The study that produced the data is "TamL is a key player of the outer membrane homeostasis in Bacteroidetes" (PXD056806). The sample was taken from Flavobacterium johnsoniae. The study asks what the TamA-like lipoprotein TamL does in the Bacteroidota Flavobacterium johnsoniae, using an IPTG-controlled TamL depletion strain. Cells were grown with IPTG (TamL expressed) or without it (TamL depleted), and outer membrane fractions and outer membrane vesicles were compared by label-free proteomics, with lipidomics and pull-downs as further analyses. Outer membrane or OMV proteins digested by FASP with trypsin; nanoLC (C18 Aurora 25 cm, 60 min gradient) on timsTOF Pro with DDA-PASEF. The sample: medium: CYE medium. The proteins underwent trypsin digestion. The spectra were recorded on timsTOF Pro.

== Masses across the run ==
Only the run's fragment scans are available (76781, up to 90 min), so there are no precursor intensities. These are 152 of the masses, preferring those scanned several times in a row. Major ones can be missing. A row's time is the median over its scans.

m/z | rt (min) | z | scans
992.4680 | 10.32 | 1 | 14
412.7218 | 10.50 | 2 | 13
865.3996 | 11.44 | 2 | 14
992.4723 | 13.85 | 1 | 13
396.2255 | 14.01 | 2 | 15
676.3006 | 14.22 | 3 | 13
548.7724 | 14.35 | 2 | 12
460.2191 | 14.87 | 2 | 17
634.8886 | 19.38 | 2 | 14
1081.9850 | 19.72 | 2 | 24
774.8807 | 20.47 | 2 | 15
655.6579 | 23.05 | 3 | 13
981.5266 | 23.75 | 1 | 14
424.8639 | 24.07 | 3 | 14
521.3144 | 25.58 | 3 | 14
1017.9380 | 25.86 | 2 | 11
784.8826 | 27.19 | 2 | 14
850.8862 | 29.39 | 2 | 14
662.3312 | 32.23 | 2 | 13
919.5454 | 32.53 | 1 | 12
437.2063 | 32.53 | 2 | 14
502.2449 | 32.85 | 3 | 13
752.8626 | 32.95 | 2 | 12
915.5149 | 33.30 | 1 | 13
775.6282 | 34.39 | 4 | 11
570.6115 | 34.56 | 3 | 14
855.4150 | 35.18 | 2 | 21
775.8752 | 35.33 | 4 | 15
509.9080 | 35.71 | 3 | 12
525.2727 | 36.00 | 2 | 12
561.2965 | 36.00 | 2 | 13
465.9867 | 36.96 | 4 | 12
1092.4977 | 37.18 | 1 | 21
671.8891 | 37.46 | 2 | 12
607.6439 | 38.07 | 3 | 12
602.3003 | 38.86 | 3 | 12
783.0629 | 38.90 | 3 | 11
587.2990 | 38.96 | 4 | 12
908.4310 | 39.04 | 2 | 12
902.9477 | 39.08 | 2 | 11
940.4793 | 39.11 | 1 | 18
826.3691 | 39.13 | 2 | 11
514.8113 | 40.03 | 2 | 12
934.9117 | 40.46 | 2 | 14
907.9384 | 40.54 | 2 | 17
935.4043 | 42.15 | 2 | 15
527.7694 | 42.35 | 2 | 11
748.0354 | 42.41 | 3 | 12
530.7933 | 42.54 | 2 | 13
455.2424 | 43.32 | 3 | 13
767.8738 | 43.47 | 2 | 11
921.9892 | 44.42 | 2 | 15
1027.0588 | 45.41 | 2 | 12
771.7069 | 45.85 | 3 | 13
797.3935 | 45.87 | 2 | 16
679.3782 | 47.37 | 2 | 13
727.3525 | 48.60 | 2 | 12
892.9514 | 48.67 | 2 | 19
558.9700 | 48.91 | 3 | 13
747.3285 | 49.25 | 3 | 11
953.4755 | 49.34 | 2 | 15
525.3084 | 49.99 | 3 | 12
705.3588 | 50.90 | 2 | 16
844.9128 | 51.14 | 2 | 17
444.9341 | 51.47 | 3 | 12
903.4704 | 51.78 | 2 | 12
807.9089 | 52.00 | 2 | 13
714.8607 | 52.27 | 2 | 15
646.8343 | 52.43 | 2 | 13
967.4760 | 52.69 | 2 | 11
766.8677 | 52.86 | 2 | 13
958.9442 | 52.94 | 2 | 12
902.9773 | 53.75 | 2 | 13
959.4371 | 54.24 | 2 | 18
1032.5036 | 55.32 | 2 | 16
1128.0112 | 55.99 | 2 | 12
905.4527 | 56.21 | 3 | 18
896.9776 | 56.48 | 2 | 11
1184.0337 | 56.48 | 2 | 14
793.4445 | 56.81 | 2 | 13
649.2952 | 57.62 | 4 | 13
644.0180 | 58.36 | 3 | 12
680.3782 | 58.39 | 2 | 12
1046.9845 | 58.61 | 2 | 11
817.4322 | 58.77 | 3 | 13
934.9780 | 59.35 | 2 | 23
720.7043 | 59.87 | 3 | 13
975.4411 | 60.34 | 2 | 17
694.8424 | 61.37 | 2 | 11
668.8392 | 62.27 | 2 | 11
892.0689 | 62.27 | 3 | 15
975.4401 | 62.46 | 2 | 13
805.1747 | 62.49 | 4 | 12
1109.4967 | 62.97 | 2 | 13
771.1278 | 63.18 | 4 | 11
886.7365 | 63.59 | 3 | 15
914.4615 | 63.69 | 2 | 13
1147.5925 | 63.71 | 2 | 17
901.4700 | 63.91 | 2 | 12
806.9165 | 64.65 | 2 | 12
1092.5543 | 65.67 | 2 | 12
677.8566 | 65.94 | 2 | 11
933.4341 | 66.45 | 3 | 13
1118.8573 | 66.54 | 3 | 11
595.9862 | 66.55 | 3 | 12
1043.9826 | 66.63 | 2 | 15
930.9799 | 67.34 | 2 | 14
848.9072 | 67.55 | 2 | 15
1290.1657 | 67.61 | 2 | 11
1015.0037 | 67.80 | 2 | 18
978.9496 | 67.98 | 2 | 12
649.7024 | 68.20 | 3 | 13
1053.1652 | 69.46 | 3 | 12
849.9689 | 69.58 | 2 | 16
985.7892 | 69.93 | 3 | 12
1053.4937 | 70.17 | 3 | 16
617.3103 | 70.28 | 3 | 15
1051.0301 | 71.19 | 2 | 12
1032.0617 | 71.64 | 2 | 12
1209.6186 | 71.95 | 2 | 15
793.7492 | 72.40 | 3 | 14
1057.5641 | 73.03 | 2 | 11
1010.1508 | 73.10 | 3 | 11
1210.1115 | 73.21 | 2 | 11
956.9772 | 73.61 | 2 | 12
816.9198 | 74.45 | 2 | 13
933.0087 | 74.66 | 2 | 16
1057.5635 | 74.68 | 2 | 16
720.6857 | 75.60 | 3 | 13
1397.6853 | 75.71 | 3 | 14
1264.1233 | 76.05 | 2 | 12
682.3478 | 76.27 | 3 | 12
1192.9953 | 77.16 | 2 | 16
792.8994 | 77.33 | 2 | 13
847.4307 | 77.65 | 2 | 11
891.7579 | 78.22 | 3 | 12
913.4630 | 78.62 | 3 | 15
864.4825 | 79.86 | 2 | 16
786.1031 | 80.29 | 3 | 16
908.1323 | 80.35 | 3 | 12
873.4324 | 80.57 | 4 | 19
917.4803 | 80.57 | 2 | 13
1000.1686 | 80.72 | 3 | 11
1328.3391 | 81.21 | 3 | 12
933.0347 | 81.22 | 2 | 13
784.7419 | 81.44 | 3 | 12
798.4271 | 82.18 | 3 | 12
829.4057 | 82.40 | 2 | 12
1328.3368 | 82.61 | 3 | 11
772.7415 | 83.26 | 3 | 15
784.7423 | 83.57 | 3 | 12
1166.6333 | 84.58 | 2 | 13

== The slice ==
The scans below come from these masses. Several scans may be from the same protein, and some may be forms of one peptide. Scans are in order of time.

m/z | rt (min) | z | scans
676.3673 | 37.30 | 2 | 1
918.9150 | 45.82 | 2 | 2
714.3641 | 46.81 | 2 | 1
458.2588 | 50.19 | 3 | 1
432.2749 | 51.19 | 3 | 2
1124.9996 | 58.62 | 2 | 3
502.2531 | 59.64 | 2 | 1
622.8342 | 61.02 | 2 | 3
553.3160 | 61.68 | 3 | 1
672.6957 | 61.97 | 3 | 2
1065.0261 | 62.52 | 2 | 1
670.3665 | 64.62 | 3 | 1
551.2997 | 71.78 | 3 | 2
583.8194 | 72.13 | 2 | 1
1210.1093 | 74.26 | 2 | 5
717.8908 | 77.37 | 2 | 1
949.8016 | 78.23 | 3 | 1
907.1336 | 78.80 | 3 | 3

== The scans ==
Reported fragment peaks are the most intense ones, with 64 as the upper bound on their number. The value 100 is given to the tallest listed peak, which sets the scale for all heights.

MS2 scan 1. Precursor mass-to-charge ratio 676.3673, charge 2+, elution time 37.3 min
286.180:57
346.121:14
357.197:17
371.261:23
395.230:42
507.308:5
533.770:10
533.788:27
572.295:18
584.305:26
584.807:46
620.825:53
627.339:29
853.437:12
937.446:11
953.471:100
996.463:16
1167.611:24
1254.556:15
Fragment assignments: 286.180: b3; 507.308: y4; 533.788: y9²⁺; 584.305: y10²⁺; 953.471: y8; 1167.611: y10
Rank 1: IATITDETGKFR (fairly confident)

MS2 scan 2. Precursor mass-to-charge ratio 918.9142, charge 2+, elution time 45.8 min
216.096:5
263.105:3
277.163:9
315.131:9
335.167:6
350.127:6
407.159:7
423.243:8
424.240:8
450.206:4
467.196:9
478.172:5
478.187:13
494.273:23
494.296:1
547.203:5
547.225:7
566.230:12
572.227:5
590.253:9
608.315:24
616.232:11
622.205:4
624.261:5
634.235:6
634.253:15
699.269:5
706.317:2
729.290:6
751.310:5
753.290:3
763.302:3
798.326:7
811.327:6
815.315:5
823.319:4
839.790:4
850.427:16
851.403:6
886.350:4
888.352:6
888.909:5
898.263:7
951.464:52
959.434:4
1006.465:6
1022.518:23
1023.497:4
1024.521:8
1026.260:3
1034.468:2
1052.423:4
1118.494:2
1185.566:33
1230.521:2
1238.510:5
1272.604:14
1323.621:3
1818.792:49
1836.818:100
Fragment assignments: 216.096: b3; 407.159: int. SGFD; 423.243: y3; 478.187: b5; 494.273: y4; 547.225: b6-H2O; 608.315: y5; 634.253: b7-H2O; 815.315: b8; 850.427: y7; 886.350: b9; 951.464: y8; 1022.518: y9; 1185.566: y10; 1272.604: y11; 1836.818: parent
Rank 1: ASGFDSSYATNQNAFTR (confident)

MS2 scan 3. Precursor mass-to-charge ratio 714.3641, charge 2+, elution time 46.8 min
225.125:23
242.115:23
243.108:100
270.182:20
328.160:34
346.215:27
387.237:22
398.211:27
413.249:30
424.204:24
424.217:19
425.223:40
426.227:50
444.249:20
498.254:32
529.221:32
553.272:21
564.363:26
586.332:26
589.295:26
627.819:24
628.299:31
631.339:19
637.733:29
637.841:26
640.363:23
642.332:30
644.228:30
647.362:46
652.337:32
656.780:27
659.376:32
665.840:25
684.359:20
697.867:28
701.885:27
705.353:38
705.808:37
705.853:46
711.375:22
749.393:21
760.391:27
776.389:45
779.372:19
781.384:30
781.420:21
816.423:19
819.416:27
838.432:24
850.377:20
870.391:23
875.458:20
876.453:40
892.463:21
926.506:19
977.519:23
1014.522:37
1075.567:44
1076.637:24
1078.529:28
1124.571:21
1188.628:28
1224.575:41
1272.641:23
Fragment assignments: 424.217: y4; 553.272: y5; 647.362: b5; 652.337: y6; 705.353: parent-H2O²⁺; 705.853: parent-NH3²⁺; 776.389: b6; 781.384: y7; 875.458: b7; 876.453: y8-H2O; 1224.575: b10
Rank 1: RTEFLEVEGYGK (fairly confident)

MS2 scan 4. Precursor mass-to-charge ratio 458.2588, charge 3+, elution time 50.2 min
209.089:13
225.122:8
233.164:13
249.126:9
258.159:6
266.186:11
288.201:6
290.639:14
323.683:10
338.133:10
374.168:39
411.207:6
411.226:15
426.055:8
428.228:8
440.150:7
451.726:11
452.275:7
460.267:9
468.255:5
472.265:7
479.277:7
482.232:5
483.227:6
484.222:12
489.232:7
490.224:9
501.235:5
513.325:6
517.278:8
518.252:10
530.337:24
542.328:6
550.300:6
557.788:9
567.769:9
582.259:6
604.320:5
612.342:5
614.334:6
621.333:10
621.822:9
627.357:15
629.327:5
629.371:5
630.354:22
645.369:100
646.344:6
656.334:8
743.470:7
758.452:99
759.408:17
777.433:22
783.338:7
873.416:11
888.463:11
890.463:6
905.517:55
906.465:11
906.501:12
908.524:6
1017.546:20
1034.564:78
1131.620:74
Fragment assignments: 225.122: b2-NH3; 468.255: b4; 530.337: y4; 557.788: y9-NH3²⁺; 621.333: y10-H2O²⁺; 621.822: y10-NH3²⁺; 627.357: y5-H2O; 645.369: y5; 758.452: y6; 905.517: y7; 1017.546: y8-NH3; 1034.564: y8; 1131.620: y9
Rank 1: LQPEFIDNIRK (confident)

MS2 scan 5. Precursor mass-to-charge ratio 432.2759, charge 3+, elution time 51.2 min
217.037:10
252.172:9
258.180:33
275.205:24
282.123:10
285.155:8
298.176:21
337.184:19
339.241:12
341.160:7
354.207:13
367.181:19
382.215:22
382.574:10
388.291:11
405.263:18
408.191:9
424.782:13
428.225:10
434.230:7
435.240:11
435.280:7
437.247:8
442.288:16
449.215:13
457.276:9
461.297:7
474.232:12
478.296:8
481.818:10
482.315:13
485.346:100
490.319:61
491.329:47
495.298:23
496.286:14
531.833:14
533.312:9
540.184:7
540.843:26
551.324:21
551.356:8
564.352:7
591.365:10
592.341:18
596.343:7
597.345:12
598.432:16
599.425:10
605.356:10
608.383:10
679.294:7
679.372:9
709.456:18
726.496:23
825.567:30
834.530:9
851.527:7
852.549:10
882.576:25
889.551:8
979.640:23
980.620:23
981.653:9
Fragment assignments: 258.180: y2-NH3; 275.205: y2; 285.155: int. GVQ; 298.176: b3-H2O; 339.241: int. PIK; 388.291: y3; 485.346: y4; 490.319: y9²⁺; 531.833: y10-H2O²⁺; 540.843: y10²⁺; 551.324: b6-H2O; 591.365: y11²⁺; 598.432: y5; 679.372: b7-H2O; 709.456: y6-NH3; 726.496: y6; 825.567: y7; 882.576: y8; 979.640: y9
Rank 1: ITTPGVQLPIKK (confident)

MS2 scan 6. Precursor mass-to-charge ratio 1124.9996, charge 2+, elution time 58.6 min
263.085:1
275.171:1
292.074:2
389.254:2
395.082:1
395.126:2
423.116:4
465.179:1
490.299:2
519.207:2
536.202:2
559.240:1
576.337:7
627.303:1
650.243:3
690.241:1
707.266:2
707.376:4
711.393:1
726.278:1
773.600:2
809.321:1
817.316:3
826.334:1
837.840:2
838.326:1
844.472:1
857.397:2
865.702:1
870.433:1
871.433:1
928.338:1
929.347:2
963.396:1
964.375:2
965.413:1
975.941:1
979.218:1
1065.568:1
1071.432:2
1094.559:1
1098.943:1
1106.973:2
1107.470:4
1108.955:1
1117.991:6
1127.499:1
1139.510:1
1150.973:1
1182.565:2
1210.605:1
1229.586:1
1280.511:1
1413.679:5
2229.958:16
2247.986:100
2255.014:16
Fragment assignments: none made
Rank 1: no confident match
A peptide near this m/z would explain some peaks: MMC(+57.02)LNGQQGEQTYMSTLQK [z=2] - 275.171: y2; 423.116: b3; 536.202: b4; 576.337: y5; 650.243: b5; 707.266: b6; 707.376: y6; 870.433: y7

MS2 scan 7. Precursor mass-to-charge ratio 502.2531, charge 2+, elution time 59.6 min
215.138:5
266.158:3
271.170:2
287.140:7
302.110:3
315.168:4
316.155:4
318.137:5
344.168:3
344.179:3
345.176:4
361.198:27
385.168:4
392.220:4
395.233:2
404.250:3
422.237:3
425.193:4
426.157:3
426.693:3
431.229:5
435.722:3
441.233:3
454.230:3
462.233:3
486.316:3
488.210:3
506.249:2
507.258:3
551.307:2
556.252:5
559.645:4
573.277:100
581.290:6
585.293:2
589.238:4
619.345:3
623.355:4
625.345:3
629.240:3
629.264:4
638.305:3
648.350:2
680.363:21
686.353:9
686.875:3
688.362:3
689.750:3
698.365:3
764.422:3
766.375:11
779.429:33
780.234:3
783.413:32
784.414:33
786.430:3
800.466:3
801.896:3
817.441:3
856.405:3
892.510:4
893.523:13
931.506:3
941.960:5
Fragment assignments: 287.140: y4²⁺; 344.168: y2-NH3; 361.198: y2; 431.229: b4; 556.252: y4-NH3; 573.277: y4; 686.353: y5; 783.413: y6; 784.414: y6 13C
Rank 1: GYPIPDWR (confident)

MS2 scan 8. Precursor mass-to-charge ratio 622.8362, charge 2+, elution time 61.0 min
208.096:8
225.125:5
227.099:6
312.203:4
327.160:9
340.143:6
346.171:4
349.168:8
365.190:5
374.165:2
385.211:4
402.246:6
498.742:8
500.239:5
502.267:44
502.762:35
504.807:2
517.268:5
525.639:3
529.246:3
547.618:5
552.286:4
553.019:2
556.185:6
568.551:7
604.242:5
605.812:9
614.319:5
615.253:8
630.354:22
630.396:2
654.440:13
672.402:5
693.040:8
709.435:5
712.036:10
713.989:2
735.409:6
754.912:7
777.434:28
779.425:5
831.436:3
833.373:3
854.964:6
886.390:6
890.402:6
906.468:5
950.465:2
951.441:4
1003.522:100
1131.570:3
Against scan 4, the neutral mass is about 128.10 Da lighter. Moved by the same mass: scan 4's y4 to 402.246 (y3 here), y5 to 517.268 (y4 here), y6 to 630.354 (y5 here), y7 to 777.434 (y6 here), y8 to 906.468 (y7 here).
Fragment assignments: 225.125: b2-NH3; 402.246: y3; 500.239: y4-NH3; 502.267: y8²⁺; 517.268: y4; 614.319: parent-NH3²⁺; 630.354: y5; 777.434: y6; 906.468: y7; 1003.522: y8; 1131.570: y9
Rank 1: LQPEFIDNIR (confident)

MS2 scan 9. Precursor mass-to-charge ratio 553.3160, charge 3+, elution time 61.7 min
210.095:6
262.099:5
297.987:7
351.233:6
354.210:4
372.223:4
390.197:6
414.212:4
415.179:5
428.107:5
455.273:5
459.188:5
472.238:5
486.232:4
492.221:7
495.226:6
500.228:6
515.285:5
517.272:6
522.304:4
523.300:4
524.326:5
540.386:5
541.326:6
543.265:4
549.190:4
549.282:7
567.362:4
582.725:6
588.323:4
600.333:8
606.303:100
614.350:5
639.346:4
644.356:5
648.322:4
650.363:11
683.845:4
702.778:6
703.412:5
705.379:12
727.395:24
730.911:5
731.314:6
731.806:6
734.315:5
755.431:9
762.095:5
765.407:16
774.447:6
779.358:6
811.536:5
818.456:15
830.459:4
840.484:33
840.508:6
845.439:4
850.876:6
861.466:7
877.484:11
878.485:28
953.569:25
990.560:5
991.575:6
Fragment assignments: 372.223: y3-NH3; 415.179: int. DGEI; 549.282: y4; 606.303: y5; 705.379: y6; 727.395: b7; 818.456: y7; 840.484: b8; 953.569: b9
Rank 1: VVVKDGEILVGC(+57.02)LTR (fairly confident)

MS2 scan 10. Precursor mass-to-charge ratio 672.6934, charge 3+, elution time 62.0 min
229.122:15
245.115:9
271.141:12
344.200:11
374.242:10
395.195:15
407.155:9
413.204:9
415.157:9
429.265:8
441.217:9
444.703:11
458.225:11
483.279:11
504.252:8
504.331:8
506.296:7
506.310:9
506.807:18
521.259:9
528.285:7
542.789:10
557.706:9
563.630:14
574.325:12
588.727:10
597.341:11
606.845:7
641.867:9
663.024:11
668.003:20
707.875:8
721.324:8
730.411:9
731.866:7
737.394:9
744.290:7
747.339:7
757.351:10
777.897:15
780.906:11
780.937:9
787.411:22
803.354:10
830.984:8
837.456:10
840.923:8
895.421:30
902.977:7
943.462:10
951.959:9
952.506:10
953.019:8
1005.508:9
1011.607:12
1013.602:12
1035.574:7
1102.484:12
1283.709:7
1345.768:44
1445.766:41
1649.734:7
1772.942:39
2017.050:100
Fragment assignments: 506.296: y9²⁺; 563.630: y15³⁺; 574.325: y5; 597.341: y11-H2O²⁺; 641.867: y12²⁺; 787.411: b7-H2O; 1005.508: b9; 1011.607: y9; 1445.766: y13
Rank 1: ITLENYAEAPIQVEAAKR (tentative)

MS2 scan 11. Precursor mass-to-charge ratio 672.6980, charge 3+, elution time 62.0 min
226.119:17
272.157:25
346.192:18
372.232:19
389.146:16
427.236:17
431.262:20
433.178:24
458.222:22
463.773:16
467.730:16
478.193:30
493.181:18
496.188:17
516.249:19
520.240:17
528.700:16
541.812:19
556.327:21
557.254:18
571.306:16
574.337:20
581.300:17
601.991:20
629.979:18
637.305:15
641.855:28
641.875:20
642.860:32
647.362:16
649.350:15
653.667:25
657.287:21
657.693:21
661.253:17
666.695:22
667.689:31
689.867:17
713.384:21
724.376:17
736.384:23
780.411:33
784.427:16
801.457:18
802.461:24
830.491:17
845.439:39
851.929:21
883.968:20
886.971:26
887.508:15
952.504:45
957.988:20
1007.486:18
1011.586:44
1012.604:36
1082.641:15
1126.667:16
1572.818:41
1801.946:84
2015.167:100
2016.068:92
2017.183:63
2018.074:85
Fragment assignments: 541.812: y10²⁺; 556.327: y5-H2O; 571.306: b5; 574.337: y5; 641.855: y12²⁺; 666.695: parent-H2O³⁺; 780.411: y14²⁺; 784.427: y7-NH3; 801.457: y7; 1011.586: y9; 1082.641: y10; 1801.946: y16; 2016.068: parent
Rank 1: ITLENYAEAPIQVEAAKR (fairly confident)

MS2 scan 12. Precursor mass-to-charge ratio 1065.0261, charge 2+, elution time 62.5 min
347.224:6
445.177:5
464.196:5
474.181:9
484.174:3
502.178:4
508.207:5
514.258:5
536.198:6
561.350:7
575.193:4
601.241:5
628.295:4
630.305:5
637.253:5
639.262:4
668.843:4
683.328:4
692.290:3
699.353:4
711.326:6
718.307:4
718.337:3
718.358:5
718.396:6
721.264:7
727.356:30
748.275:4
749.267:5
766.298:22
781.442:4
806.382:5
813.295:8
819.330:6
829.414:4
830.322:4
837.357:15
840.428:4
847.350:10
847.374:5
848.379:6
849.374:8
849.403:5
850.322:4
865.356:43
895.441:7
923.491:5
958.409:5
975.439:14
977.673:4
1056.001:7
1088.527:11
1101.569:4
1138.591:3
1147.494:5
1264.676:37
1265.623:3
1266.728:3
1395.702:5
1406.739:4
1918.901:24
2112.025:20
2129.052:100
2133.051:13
Fragment assignments: 347.224: y3; 502.178: int. NEEE; 508.207: b4; 536.198: int. YNEE; 561.350: y5; 637.253: b5; 748.275: b6-H2O; 749.267: b6-NH3; 766.298: b6; 781.442: y7; 837.357: a7; 847.350: b7-H2O; 865.356: b7; 1056.001: parent-H2O²⁺; 1264.676: y12
Rank 1: TYNEEEVPEASVGYTITVK (fairly confident)

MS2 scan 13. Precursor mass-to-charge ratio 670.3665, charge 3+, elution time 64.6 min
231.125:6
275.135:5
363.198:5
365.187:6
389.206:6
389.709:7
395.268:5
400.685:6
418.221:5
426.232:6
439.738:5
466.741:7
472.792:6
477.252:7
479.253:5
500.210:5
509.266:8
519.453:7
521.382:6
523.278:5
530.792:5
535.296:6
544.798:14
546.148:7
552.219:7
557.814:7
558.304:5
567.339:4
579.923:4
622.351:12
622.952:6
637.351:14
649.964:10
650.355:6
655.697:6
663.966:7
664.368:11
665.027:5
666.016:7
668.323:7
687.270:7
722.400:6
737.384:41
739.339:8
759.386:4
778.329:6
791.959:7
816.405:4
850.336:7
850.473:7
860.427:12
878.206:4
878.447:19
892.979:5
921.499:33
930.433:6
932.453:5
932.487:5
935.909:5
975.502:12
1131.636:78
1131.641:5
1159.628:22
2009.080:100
Fragment assignments: 389.206: b7²⁺; 395.268: int. PIAL; 477.252: b4-H2O; 479.253: b9-H2O²⁺; 509.266: y4; 544.798: b10²⁺; 557.814: y10-NH3²⁺; 622.351: y5; 664.368: parent-H2O³⁺; 737.384: y6; 759.386: b7-H2O; 850.473: y7; 860.427: b8-H2O; 878.447: b8; 921.499: y8; 975.502: b9; 1131.636: a11; 1131.641: y10; 1159.628: b11; 2009.080: parent
Rank 1: TQKHPNATPIALDIFNTK (fairly confident)

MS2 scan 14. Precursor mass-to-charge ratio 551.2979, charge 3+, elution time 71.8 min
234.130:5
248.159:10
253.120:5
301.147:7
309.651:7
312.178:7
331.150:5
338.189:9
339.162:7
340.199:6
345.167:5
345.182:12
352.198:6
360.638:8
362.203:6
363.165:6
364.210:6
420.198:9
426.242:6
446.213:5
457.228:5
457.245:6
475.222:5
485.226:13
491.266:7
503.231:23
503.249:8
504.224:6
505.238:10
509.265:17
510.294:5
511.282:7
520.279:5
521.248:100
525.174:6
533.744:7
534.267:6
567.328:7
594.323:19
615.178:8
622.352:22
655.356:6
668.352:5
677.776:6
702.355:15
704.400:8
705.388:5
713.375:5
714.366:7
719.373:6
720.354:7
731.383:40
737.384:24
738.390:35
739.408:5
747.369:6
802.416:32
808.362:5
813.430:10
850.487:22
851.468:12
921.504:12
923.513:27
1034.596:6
Relative to scan 13, the neutral mass is about 357.21 Da lighter. Shared peaks include that scan's y4, y5, y6 and y8. Moved by the same mass: scan 13's b8 to 521.248 (b5 here), b11 to 802.416 (b8 here).
Fragment assignments: 248.159: y2; 309.651: b6²⁺; 331.150: b3-H2O; 345.182: y3-NH3; 362.203: y3; 363.165: int. FNT; 420.198: b4; 491.266: y4-H2O; 503.231: b5-H2O; 504.224: b5-NH3; 509.265: y4; 510.294: int. PIALD; 521.248: b5; 594.323: int. PNATPI; 622.352: y5; 713.375: b7-H2O; 714.366: b7-NH3; 719.373: y6-H2O; 720.354: y6-NH3; 731.383: b7; 737.384: y6; 802.416: b8; 921.504: y8; 1034.596: y9
Rank 1: HPNATPIALDIFNTK (confident)

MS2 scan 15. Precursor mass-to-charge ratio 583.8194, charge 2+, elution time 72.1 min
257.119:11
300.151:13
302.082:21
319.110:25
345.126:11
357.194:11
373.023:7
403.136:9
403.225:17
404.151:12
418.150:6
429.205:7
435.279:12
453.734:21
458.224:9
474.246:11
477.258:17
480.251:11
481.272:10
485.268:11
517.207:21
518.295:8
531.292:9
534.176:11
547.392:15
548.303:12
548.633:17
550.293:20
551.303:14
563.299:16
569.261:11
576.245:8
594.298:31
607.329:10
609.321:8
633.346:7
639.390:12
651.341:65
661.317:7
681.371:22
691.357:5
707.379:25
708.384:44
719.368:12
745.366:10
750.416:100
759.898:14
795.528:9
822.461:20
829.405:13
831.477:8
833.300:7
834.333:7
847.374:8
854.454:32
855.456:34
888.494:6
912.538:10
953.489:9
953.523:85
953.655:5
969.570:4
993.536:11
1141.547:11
Fragment assignments: 477.258: y8²⁺; 480.251: y4; 518.295: y9-NH3²⁺; 594.298: y5; 707.379: y6; 854.454: y7; 855.456: y7 13C; 953.523: y8
Rank 1: NVVFLNFTGR (confident)

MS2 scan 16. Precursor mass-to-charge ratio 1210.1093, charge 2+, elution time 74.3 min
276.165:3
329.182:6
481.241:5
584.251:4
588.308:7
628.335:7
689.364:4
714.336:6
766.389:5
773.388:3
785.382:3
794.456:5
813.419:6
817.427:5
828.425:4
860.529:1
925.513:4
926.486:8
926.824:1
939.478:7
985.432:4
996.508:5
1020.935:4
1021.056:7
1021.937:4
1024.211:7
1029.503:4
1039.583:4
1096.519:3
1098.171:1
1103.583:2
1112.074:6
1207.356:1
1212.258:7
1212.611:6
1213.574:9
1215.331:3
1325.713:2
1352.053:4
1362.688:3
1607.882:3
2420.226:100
Fragment assignments: none made
Rank 1: none found

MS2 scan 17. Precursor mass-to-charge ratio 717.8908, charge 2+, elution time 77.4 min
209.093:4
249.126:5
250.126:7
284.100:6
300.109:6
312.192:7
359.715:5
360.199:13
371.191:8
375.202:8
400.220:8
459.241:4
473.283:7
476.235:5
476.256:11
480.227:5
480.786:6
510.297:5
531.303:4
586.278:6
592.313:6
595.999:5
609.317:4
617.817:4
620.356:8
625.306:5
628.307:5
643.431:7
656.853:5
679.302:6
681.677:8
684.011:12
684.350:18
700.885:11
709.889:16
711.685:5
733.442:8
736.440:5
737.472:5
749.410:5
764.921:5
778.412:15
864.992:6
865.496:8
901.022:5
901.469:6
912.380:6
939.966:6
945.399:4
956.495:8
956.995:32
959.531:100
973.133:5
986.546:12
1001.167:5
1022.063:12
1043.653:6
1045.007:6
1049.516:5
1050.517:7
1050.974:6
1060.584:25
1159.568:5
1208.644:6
Fragment assignments: 360.199: y3; 375.202: b3; 473.283: y4; 476.256: b4; 620.356: y5; 733.442: y6; 959.531: y8; 1060.584: y9
Rank 1: LNFTPELFLQGR (confident)

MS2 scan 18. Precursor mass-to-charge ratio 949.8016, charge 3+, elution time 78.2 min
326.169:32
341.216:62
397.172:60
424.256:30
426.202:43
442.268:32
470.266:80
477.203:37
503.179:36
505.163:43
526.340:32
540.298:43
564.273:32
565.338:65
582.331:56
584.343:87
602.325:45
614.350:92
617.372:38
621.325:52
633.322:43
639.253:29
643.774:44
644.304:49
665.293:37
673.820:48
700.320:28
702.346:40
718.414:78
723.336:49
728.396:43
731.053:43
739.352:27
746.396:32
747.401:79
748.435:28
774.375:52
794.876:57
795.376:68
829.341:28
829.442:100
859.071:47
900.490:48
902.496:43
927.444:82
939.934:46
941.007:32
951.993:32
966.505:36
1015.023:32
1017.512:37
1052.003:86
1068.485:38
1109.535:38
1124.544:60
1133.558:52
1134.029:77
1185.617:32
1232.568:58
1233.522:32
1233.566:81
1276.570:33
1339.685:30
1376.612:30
Fragment assignments: 442.268: a5; 470.266: b5; 565.338: b6-H2O; 614.350: y6; 718.414: a7; 728.396: y7; 746.396: b7; 794.876: y15²⁺; 795.376: y15²⁺ 13C; 829.442: y8; 900.490: y9; 1232.568: y12; 1233.566: y12 13C
Rank 1: EGGIILYPTDTVWGIGC(+57.02)DATNPEAVAK (fairly confident)

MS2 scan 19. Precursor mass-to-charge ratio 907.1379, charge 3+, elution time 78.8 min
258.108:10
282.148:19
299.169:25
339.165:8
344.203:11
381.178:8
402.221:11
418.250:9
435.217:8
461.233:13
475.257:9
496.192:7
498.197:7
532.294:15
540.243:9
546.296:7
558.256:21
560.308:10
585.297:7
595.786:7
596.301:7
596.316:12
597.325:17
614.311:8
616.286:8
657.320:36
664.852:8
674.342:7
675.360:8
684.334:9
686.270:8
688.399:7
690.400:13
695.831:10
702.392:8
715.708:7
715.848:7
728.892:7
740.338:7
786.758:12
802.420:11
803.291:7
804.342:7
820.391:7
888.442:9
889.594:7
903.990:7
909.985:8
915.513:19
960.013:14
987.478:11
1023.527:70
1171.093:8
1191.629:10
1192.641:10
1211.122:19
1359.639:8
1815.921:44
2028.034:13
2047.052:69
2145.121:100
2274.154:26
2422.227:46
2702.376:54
Fragment assignments: 282.148: b3-NH3; 299.169: b3; 344.203: y6²⁺; 475.257: int. FLDV; 558.256: b5-NH3; 560.308: y10²⁺; 657.320: b6-NH3; 674.342: b6; 802.420: b7; 915.513: y8; 1023.527: y19²⁺; 1211.122: y22²⁺; 2028.034: y19-H2O; 2145.121: y20; 2274.154: y21
Rank 1: QGLFEVQDANSQLVAGFLDVKPGMR (fairly confident)

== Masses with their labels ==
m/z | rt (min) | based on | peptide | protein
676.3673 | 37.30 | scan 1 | IATITDETGKFR | SusC-like TonB-dependent receptor (A5FM73)
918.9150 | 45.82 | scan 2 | ASGFDSSYATNQNAFTR | Outer membrane protein-like protein (A5FBY3)
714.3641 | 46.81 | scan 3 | RTEFLEVEGYGK | Saccharopine dehydrogenase, NADP-dependent (A0A1M5GVA2)
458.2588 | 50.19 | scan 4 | LQPEFIDNIRK | 16S rRNA (Cytosine967-C5)-methyltransferase (A0A1M5J1I5)
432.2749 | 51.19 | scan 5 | ITTPGVQLPIKK | Saccharopine dehydrogenase, NADP-dependent (A0A1M5GVA2)
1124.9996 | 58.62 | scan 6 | no label | -
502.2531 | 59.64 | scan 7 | GYPIPDWR | 16S rRNA (Cytosine967-C5)-methyltransferase (A0A1M5J1I5)
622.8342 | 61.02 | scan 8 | LQPEFIDNIR | 16S rRNA (Cytosine967-C5)-methyltransferase (A0A1M5J1I5)
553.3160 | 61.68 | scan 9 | VVVKDGEILVGC(+57.02)LTR | Cytosol non-specific dipeptidase (A5FH86)
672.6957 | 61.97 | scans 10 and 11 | ITLENYAEAPIQVEAAKR | Outer membrane protein-like protein (A5FBY3)
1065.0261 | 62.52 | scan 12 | TYNEEEVPEASVGYTITVK | Cytosol non-specific dipeptidase (A5FH86)
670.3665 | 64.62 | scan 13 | TQKHPNATPIALDIFNTK | Saccharopine dehydrogenase, NADP-dependent (A0A1M5GVA2)
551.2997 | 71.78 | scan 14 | HPNATPIALDIFNTK | Saccharopine dehydrogenase, NADP-dependent (A0A1M5GVA2)
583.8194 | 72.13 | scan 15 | NVVFLNFTGR | SusC-like TonB-dependent receptor (A5FM73)
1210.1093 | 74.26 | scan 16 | no label | -
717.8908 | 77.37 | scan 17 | LNFTPELFLQGR | SusC-like TonB-dependent receptor (A5FM73)
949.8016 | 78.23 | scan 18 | EGGIILYPTDTVWGIGC(+57.02)DATNPEAVAK | L-threonylcarbamoyladenylate synthase (A0A1M5P792)
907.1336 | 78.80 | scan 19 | QGLFEVQDANSQLVAGFLDVKPGMR | 16S rRNA (Cytosine967-C5)-methyltransferase (A0A1M5J1I5)

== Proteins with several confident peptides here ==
- Scans 1, 15 and 17: 3 peptides of SusC-like TonB-dependent receptor (Fjoh_0665, A5FM73). These scans cover residues 65-76, 495-506 and 622-631 of its 1051 residues.
- Scans 2 and 11: 2 peptides of Outer membrane protein-like protein (Fjoh_4284, A5FBY3). These scans cover residues 319-335 and 402-419 of its 480 residues. Scan 10 may belong here too.
- Scans 3, 5, 13 and 14: 4 peptides of Saccharopine dehydrogenase, NADP-dependent (SAMN05444388_101580, A0A1M5GVA2). These scans cover residues 45-62, 209-220 and 411-422 of its 454 residues.
- Scans 4, 7, 8 and 19: 4 peptides of 16S rRNA (Cytosine967-C5)-methyltransferase (SAMN05444388_102336, A0A1M5J1I5). These scans cover residues 88-95, 203-227 and 320-330 of its 404 residues.
- Scans 9 and 12: 2 peptides of Cytosol non-specific dipeptidase (Fjoh_2400, A5FH86). These scans cover residues 192-210 and 352-366 of its 486 residues.